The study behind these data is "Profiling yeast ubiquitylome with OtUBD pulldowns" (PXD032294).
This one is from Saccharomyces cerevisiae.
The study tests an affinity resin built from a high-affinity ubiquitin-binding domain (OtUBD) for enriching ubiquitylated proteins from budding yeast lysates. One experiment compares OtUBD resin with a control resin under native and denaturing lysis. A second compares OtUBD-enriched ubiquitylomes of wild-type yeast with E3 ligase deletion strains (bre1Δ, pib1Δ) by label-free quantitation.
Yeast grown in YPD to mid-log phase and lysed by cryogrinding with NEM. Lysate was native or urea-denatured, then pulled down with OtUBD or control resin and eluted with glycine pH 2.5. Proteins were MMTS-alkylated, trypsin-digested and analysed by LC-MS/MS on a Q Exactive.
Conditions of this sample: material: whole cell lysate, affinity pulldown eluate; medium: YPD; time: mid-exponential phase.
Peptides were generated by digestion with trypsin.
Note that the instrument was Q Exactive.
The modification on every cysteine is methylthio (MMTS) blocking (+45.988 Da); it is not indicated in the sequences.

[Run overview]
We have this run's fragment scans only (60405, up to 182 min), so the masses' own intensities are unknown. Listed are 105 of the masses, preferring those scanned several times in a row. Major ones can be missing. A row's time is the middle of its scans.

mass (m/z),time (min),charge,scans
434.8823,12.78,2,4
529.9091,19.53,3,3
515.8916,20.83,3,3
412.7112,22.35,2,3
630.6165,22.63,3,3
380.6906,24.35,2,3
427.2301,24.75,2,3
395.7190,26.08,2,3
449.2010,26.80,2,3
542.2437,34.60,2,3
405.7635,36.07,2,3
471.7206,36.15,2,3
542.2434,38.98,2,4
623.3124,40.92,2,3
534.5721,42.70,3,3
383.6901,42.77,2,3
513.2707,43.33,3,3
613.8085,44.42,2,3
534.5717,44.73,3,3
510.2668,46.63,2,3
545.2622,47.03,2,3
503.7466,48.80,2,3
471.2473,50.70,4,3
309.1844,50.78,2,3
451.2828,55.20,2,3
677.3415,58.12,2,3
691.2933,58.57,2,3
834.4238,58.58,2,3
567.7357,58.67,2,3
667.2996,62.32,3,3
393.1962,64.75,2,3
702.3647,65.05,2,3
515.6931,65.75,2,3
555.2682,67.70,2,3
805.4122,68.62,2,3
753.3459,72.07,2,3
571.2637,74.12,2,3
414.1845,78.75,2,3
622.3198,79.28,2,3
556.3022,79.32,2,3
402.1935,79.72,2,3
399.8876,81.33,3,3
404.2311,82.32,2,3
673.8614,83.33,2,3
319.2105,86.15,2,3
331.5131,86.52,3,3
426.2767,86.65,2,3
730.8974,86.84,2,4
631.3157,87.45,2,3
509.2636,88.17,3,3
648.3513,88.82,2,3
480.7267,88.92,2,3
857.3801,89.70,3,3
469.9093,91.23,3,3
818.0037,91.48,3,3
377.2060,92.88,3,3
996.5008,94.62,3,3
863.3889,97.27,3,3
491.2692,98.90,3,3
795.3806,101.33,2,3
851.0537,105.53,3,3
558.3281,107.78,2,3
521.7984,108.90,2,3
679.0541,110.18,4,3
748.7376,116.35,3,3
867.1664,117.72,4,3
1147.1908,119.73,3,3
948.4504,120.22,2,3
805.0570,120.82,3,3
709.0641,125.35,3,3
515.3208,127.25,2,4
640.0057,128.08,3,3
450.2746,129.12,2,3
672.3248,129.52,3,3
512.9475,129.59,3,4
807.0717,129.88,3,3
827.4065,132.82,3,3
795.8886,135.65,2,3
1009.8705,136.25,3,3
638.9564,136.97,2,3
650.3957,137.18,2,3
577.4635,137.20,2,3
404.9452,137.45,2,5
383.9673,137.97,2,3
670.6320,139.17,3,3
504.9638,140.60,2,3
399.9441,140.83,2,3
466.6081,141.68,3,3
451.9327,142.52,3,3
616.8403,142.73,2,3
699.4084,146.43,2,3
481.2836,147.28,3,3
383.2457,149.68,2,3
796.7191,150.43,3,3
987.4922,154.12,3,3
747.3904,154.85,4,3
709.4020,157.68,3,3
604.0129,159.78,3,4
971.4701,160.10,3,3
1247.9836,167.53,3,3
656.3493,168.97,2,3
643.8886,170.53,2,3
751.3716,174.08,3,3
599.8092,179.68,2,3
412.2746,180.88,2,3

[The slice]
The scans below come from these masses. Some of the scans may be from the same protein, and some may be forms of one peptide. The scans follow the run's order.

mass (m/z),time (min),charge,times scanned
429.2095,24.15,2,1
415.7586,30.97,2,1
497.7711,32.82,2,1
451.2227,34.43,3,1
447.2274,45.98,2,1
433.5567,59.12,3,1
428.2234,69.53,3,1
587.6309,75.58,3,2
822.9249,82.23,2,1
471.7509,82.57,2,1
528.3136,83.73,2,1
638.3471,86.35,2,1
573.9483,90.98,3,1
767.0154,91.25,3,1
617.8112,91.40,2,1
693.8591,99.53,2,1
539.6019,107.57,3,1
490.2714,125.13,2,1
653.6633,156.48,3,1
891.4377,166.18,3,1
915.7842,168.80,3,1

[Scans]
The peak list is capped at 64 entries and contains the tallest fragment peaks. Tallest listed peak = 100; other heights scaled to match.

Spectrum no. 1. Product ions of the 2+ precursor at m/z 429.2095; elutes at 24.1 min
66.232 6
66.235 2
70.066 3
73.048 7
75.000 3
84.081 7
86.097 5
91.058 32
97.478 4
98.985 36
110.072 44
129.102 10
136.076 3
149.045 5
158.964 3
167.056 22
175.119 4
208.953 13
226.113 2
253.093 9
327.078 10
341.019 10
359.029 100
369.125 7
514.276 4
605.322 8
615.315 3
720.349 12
First choice: HDDLTTR
Probability: 95%
From: Vacuolar amino acid transporter 4 (AVT4, P50944)
Fragment ions: {"Imm-H": 110.072, "y6": 720.349, "b2": 253.093, "y5": 605.322, "Imm-L/I": 86.097, "y1": 175.119}

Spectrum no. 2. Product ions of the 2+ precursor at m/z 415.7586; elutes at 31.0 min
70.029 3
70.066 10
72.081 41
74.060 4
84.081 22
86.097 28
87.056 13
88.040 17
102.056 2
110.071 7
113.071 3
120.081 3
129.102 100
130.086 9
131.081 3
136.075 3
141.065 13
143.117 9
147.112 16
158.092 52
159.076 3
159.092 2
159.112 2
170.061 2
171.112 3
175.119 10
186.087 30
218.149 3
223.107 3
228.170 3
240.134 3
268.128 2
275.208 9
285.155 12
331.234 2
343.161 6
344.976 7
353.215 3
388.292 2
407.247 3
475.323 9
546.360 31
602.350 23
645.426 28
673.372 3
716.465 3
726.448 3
First choice: NAVASLKK
Probability: 99%
From: L-2-aminoadipate reductase (LYS2, P07702)
Fragment ions: {"y1-H2O": 129.102, "a2": 158.092, "Imm-V": 72.081, "y5": 546.360, "b2": 186.087, "Imm-L/I": 86.097, "y6": 645.426, "Imm-K-NH3": 84.081, "y1": 147.112, "a1": 87.056, "internal AS-H2O": 141.065, "b3": 285.155, "y1-NH3": 130.086, "internal AV-CO": 143.117, "y2": 275.208, "y4": 475.323, "internal AS-CO": 131.081, "y7": 716.465, "internal AV": 171.112, "internal AS": 159.076, "p-NH3^2": 407.247, "y3": 388.292, "b3-NH3": 268.128}

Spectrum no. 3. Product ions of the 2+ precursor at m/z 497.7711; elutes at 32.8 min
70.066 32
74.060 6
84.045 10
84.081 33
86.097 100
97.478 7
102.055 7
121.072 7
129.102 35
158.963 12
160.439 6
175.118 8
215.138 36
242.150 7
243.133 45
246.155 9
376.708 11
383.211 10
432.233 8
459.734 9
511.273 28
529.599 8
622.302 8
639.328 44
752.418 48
First choice: LEIQQHAR
Probability: 90%
From: Large ribosomal subunit protein eL43A (RPL43A, P0CX25)
Fragment ions: {"Imm-L/I": 86.097, "y6": 752.418, "b2": 243.133, "y5": 639.328, "a2": 215.138, "y4": 511.273, "y6^2": 376.708, "y3": 383.211, "Imm-E-H2O": 84.045, "y2": 246.155, "y1": 175.118, "y7-H2O^2": 432.233, "y5-NH3": 622.302, "Imm-E": 102.055, "internal IQ": 242.150}

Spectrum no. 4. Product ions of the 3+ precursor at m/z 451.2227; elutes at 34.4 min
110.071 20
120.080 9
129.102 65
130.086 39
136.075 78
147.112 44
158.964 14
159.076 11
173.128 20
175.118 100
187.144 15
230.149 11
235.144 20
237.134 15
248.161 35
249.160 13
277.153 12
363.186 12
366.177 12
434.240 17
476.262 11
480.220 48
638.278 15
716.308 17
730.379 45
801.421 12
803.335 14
First choice: VHENPNANIDTK
Probability: 99%
From: Centromere DNA-binding protein complex CBF3 subunit A (CBF2, P32504)
Fragment ions: {"y1-H2O": 129.102, "b4": 480.220, "y1": 147.112, "y1-NH3": 130.086, "y2": 248.161, "Imm-H": 110.071, "b2": 237.134, "b3": 366.177, "y3": 363.186, "y2-H2O": 230.149}

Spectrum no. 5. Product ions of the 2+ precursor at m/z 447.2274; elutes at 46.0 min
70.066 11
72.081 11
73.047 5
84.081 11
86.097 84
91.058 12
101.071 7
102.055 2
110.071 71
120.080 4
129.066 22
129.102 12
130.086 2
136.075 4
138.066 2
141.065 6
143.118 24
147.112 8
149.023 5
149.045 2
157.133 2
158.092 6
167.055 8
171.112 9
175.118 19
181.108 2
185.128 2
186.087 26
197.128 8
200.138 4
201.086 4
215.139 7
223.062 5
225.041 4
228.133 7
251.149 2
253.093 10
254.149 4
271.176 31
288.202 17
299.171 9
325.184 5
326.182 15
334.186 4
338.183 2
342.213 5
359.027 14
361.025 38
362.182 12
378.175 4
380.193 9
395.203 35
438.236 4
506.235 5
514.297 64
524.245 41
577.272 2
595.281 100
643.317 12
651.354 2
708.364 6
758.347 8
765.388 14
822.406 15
First choice: AGGLAEGYR
Probability: 99%
From: L-2-aminoadipate reductase (LYS2, P07702)
Fragment ions: {"y5": 595.281, "Imm-L/I": 86.097, "y4": 524.245, "y3": 395.203, "a4": 271.176, "b3": 186.087, "internal GL-CO": 143.118, "b2": 129.066, "y1": 175.118, "y8": 822.406, "y7": 765.388, "internal GL": 171.112, "b4": 299.171, "internal GGL": 228.133, "a2": 101.071, "y6": 708.364, "a3": 158.092, "y4-H2O": 506.235, "internal AE": 201.086, "Imm-Y": 136.075, "y3-NH3": 378.175, "internal LA": 185.128, "Imm-E": 102.055, "y2": 338.183, "internal LA-CO": 157.133, "y5-H2O": 577.272}

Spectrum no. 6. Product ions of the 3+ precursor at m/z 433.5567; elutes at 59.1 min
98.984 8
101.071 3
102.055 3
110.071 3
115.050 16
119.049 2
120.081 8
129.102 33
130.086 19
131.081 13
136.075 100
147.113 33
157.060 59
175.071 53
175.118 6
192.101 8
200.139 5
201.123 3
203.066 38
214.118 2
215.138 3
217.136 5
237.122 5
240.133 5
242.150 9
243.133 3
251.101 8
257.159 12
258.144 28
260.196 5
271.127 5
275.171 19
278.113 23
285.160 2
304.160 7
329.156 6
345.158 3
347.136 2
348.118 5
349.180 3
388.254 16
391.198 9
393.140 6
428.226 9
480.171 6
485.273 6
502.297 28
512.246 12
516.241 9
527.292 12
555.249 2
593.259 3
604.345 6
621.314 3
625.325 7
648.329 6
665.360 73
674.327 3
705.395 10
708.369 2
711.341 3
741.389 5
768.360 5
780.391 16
First choice: RGDVVM[Oxidation]IYSSR
Probability: 99%
From: L-2-aminoadipate reductase (LYS2, P07702)
Fragment ions: {"Imm-Y": 136.075, "b5": 527.292, "y4": 512.246, "b4": 428.226, "y5": 625.325, "y5-H2O^2": 304.160, "b3": 329.156, "y1": 175.118, "b6": 674.327, "y3": 349.180, "y6-CH4SO": 708.369}

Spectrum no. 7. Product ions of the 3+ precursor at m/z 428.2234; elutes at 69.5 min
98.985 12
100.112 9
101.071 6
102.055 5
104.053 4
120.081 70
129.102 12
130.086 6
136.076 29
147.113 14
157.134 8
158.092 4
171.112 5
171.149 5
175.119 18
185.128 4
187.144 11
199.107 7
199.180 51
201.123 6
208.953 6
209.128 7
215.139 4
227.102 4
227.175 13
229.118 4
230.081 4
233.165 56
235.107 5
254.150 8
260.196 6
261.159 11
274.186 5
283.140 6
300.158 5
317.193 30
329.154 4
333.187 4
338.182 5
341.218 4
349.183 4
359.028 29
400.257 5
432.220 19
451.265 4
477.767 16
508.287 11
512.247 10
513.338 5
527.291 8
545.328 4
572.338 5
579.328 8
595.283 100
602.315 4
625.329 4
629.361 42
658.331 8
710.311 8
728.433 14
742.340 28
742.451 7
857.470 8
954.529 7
Compared with scan 6, this peptide measures about 16.00 Da lighter. The peaks in common include that scan's b3, b5, y1, y3, y4 and y5. Shifted by that mass: scan 6's b6 to 658.331.
First choice: RGDVVMIYSSR
Probability: 90%
From: L-2-aminoadipate reductase (LYS2, P07702)
Fragment ions: {"Imm-Y": 136.076, "y1": 175.119, "y8^2": 477.767, "y4": 512.247, "b5": 527.291, "b6": 658.331, "y3": 349.183, "y1-NH3": 158.092, "Imm-M": 104.053, "y5": 625.329, "b3": 329.154}

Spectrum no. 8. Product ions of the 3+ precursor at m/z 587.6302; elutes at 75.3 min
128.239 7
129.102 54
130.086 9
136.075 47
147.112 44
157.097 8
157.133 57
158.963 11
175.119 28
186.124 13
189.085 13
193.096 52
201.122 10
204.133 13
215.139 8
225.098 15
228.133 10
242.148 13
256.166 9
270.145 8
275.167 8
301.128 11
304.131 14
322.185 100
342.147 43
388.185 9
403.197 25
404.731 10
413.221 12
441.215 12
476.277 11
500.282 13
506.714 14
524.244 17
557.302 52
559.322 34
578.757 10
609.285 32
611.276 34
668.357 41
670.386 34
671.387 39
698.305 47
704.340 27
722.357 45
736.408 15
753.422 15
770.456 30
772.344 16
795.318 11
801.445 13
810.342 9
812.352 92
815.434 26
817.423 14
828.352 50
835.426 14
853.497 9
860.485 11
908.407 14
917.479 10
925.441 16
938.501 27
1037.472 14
First choice: IQQHNTILNSSSDFR at M+1
Probability: 99%
From: Pre-mRNA-splicing helicase BRR2 (BRR2, P32639)
Fragment ions: {"y2": 322.185, "y7": 812.352, "y6": 698.305, "b6": 722.357, "y5": 611.276, "y1": 175.119, "b6-H2O": 704.340, "y4": 524.244, "y8": 925.441, "b7-H2O": 817.423, "b7": 835.426, "y8-NH3": 908.407, "b2": 242.148, "y7-NH3": 795.318}

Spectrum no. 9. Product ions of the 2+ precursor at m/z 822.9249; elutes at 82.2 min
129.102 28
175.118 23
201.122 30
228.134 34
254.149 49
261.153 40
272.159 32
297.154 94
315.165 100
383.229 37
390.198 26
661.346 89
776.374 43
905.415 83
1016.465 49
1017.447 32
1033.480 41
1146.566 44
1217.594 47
First choice: INSIAIQEN[Deamidated]GTIEGGK
Probability: 99%
From: L-2-aminoadipate reductase (LYS2, P07702)
Fragment ions: {"b3": 315.165, "b3-H2O": 297.154, "y7": 661.346, "y9": 905.415, "internal SIA-H2O": 254.149, "y10-NH3": 1016.465, "y12": 1217.594, "y11": 1146.566, "y8": 776.374, "y10": 1033.480, "y3": 261.153, "b2": 228.134, "internal SIA": 272.159, "internal SI": 201.122, "y1-H2O": 129.102, "y4": 390.198}

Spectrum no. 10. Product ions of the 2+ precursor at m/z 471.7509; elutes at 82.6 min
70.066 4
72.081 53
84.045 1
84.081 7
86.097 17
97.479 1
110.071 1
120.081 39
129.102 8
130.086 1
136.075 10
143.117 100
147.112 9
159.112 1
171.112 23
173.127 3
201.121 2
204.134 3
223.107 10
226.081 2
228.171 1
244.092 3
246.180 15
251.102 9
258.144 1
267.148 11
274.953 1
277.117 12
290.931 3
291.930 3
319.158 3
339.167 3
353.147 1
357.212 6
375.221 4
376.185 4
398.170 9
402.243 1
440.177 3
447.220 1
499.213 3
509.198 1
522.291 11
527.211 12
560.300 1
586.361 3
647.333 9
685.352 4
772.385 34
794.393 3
First choice: AVSYFEVK
Probability: 99%
From: L-2-aminoadipate reductase (LYS2, P07702)
Fragment ions: {"a2": 143.117, "Imm-V": 72.081, "Imm-F": 120.081, "y6": 772.385, "b2": 171.112, "y2": 246.180, "internal SYFE": 527.211, "internal FE": 277.117, "y4": 522.291, "Imm-Y": 136.075, "internal SY-CO": 223.107, "internal SY": 251.102, "internal SYF": 398.170, "y1": 147.112, "y1-H2O": 129.102, "Imm-K-NH3": 84.081, "y3-H2O": 357.212, "y5": 685.352, "internal FEV": 376.185, "y3": 375.221, "internal YFE": 440.177, "y1-NH3": 130.086, "y2-H2O": 228.171, "Imm-E-H2O": 84.045, "b3": 258.144}

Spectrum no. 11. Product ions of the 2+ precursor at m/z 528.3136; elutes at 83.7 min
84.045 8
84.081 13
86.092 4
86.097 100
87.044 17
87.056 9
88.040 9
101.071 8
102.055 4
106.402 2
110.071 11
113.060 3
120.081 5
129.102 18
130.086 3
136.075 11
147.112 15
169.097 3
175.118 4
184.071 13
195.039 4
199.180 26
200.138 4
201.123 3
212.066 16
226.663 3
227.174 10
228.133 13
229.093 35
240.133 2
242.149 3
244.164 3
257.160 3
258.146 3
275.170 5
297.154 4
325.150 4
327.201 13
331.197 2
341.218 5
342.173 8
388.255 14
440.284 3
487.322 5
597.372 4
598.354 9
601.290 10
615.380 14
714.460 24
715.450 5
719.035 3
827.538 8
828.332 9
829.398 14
First choice: NNIVQVLQK
Probability: 99%
From: Protein SKG3 (SKG3, Q06315)
Fragment ions: {"Imm-L/I": 86.097, "b2": 229.093, "y6": 714.460, "y1-H2O": 129.102, "b2-NH3": 212.066, "y1": 147.112, "y5": 615.380, "y3": 388.255, "Imm-K-NH3": 84.081, "internal NIV": 327.201, "internal NI": 228.133, "a1": 87.056, "y5-NH3": 598.354, "Imm-Q": 101.071, "b3": 342.173, "Imm-Q-NH3": 84.045, "y7": 827.538, "internal IVQ": 341.218, "y2": 275.170, "y4": 487.322, "internal NI-CO": 200.138, "b3-NH3": 325.150, "internal IVQV": 440.284, "internal LQ": 242.149, "y1-NH3": 130.086, "y4^2": 244.164, "y2-H2O": 257.160, "y2-NH3": 258.146}

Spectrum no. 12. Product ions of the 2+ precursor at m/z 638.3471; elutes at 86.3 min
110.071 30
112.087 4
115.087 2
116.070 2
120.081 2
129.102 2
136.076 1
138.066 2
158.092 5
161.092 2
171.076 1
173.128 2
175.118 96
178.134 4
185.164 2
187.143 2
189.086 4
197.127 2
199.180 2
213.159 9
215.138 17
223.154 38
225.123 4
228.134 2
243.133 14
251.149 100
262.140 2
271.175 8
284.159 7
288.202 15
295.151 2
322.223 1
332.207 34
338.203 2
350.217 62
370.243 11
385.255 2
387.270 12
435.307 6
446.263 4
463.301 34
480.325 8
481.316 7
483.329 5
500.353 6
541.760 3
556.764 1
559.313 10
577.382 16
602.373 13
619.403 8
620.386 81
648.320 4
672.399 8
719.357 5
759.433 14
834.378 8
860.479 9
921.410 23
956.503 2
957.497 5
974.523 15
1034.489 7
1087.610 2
First choice: STINTSLSSPLR
Probability: 99%
From: Protein SKG3 (SKG3, Q06315)
Fragment ions: {"y1": 175.118, "y9": 974.523, "y2": 288.202, "y7": 759.433, "y5": 559.313, "y8": 860.479, "y6": 672.399, "y2-NH3": 271.175, "b3-H2O": 284.159, "y1-NH3": 158.092, "y9-NH3": 957.497, "b2": 189.086, "Imm-R-NH3": 112.087, "y9-H2O": 956.503, "a2": 161.092, "y3": 385.255, "y10": 1087.610, "b2-H2O": 171.076}

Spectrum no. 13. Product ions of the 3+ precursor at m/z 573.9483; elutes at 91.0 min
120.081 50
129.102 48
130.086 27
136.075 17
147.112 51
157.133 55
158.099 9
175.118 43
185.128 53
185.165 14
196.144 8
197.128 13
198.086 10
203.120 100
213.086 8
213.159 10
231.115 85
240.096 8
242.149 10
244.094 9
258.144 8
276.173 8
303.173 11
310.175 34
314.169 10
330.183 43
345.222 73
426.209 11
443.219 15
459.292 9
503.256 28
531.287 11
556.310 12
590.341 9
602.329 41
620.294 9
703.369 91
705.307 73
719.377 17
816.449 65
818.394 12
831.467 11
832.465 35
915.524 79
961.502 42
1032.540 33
First choice: not identified

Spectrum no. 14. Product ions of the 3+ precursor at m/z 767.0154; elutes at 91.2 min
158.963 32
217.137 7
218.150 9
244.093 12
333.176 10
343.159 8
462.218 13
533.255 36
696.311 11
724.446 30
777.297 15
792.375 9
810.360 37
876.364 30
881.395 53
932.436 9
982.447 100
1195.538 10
First choice: SSGGSSQGEVVENVTANYAEDAK
Probability: 99%
From: L-2-aminoadipate reductase (LYS2, P07702)
Fragment ions: {"y9": 982.447, "y8": 881.395, "y7": 810.360, "y5": 533.255, "b10": 876.364, "b9": 777.297, "y4": 462.218, "internal EN": 244.093, "y6": 696.311, "y3": 333.176, "y2": 218.150, "internal VEN": 343.159}

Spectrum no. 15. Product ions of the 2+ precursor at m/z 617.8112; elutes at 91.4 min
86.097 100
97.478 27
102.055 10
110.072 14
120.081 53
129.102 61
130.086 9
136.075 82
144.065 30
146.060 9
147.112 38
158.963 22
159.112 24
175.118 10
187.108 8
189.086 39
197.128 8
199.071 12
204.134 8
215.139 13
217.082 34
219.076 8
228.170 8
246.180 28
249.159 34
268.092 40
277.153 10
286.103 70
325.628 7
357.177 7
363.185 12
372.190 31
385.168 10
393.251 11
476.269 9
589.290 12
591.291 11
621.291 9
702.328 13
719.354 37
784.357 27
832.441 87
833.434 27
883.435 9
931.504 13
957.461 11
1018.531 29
First choice: DTSVIQDLSEK
Probability: 99%
From: Pre-mRNA-splicing helicase BRR2 (BRR2, P32639)
Fragment ions: {"Imm-L/I": 86.097, "y7": 832.441, "b3-H2O": 286.103, "y1-H2O": 129.102, "a2": 189.086, "y1": 147.112, "y6": 719.354, "b2": 217.082, "y9": 1018.531, "internal SV-CO": 159.112, "y8": 931.504, "y6-NH3": 702.328, "y3": 363.185, "b2-H2O": 199.071, "y5": 591.291, "Imm-E": 102.055, "b4-H2O": 385.168, "y4": 476.269, "y1-NH3": 130.086, "internal SV": 187.108, "internal IQD": 357.177}

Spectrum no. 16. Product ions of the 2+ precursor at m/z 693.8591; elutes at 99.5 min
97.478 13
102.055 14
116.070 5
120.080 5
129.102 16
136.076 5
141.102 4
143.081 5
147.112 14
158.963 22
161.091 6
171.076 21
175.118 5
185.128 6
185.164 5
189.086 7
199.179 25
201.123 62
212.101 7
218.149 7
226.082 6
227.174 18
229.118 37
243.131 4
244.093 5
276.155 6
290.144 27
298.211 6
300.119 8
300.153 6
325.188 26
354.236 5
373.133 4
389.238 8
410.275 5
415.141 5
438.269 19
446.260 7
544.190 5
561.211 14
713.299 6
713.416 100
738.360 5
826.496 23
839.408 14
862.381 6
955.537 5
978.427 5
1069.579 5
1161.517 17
First choice: STENEIPNLIEK
Probability: 99%
From: Pre-mRNA-splicing helicase BRR2 (BRR2, P32639)
Fragment ions: {"y6": 713.416, "internal IPN": 325.188, "y7": 826.496, "b2-H2O": 171.076, "internal IPNL": 438.269, "y1-H2O": 129.102, "y1": 147.112, "Imm-E": 102.055, "b5": 561.211, "y3": 389.238, "b3-H2O": 300.119, "b2": 189.086, "a2": 161.091, "y2": 276.155, "y9": 1069.579, "b4-NH3": 415.141, "y8": 955.537, "b5-NH3": 544.190, "internal ENE": 373.133}
Probable co-eluting peptide: DLATM[Oxidation]TYEEVAK, charge 2, m/z 693.83; its peaks: y2 218.149, b2 229.118, b3 300.153, y4 446.260, y6 738.360, y7 839.408

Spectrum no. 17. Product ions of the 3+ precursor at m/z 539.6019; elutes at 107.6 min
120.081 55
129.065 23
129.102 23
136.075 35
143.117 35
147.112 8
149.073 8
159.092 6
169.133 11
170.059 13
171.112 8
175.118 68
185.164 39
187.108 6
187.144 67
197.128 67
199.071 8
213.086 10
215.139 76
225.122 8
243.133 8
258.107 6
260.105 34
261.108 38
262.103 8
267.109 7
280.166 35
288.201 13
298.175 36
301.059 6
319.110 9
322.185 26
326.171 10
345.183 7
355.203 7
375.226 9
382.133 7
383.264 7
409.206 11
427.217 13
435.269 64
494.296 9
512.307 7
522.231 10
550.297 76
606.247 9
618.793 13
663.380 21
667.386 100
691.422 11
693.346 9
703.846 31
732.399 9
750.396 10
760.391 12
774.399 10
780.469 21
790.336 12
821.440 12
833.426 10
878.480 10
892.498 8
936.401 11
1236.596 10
First choice: ELDEHTTQIDLFR
Probability: 99%
From: Pre-mRNA-splicing helicase BRR2 (BRR2, P32639)
Fragment ions: {"y4": 550.297, "a2": 215.139, "y1": 175.118, "y3": 435.269, "Imm-F": 120.081, "y2": 322.185, "y5": 663.380, "b8-H2O": 936.401, "b5-H2O": 606.247, "b2-H2O": 225.122, "b2": 243.133, "internal DEH": 382.133}

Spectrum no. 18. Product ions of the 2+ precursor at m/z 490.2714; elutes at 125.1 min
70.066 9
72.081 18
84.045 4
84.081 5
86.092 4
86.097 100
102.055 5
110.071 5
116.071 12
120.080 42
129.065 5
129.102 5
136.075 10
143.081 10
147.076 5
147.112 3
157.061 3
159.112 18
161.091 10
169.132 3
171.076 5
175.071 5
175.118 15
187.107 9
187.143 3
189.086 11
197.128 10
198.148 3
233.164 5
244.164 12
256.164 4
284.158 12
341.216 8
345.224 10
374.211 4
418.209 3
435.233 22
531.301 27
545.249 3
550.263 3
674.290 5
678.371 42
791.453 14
First choice: STIFWGIR
Probability: 99%
From: Pre-mRNA-splicing helicase BRR2 (BRR2, P32639)
Fragment ions: {"Imm-L/I": 86.097, "Imm-F": 120.080, "y5": 678.371, "y4": 531.301, "y1": 175.118, "y6": 791.453, "b3-H2O": 284.158, "b2": 189.086, "a2": 161.091, "y3": 345.224, "b2-H2O": 171.076}

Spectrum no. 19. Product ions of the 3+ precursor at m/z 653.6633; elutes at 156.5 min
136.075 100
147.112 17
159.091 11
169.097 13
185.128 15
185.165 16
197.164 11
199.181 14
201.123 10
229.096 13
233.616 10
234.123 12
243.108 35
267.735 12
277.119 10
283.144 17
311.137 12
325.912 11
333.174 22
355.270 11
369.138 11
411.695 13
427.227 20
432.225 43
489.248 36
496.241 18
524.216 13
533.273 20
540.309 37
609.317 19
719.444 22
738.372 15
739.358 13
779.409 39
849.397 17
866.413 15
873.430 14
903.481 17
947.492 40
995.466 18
First choice: no reliable match

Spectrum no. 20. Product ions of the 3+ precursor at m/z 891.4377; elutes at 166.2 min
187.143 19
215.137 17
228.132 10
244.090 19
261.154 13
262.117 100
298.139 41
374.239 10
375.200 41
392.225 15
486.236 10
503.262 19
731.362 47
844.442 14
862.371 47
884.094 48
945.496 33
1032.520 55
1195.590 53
First choice: FNIQPTWSFNELYSTINNELNK
Probability: 90%
From: L-2-aminoadipate reductase (LYS2, P07702)
Fragment ions: {"b2": 262.117, "y9": 1032.520, "y10": 1195.590, "y6": 731.362, "b3": 375.200, "y8": 945.496, "internal NE": 244.090, "internal TI-CO": 187.143, "b4": 503.262, "internal TI": 215.137, "y7": 844.442, "y2": 261.154, "internal NI": 228.132, "b4-NH3": 486.236, "y3": 374.239}

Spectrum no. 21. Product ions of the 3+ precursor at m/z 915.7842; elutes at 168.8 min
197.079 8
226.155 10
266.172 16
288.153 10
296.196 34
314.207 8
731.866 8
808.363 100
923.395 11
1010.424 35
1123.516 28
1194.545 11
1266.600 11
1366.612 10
First choice: VTIVADQFTQYLTAALSDPSNCITK
Probability: 90%
From: L-2-aminoadipate reductase (LYS2, P07702)
Fragment ions: {"y7": 808.363, "y9": 1010.424, "b3-H2O": 296.196, "y10": 1123.516, "y8": 923.395, "y11": 1194.545, "y13": 1366.612, "b3": 314.207}

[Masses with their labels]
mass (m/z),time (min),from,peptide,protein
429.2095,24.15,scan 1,HDDLTTR,AVT4
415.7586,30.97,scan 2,NAVASLKK,LYS2
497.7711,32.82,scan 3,LEIQQHAR,RPL43A
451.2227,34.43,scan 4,VHENPNANIDTK,CBF2
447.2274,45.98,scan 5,AGGLAEGYR,LYS2
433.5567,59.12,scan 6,RGDVVM[Oxidation]IYSSR,LYS2
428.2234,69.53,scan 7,RGDVVMIYSSR,LYS2
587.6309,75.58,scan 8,IQQHNTILNSSSDFR at M+1,BRR2
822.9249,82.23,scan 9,INSIAIQEN[Deamidated]GTIEGGK,LYS2
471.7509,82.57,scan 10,AVSYFEVK,LYS2
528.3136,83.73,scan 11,NNIVQVLQK,SKG3
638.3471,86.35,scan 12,STINTSLSSPLR,SKG3
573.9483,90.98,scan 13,unlabelled,-
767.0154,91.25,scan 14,SSGGSSQGEVVENVTANYAEDAK,LYS2
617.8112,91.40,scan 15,DTSVIQDLSEK,BRR2
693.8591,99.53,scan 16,STENEIPNLIEK,BRR2
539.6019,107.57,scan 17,ELDEHTTQIDLFR,BRR2
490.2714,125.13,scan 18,STIFWGIR,BRR2
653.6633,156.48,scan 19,unlabelled,-
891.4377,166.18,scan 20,FNIQPTWSFNELYSTINNELNK,LYS2
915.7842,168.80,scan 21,VTIVADQFTQYLTAALSDPSNCITK,LYS2

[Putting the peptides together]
- Scans 2, 5, 6, 7, 9, 10, 14, 20 and 21: 8 peptides of L-2-aminoadipate reductase (LYS2, P07702). These scans cover residues 87-108, 187-211, 293-303, 372-387, 568-575, 626-634, 921-943 and 1315-1322 of its 1392 residues.
- Scans 8, 15, 16, 17 and 18: 5 peptides of Pre-mRNA-splicing helicase BRR2 (BRR2, P32639). These scans cover residues 92-106, 305-315, 354-361, 365-376 and 1021-1033 of its 2163 residues.
- Scans 11 and 12: 2 peptides of Protein SKG3 (SKG3, Q06315). These scans cover residues 435-443 and 676-687 of its 1026 residues.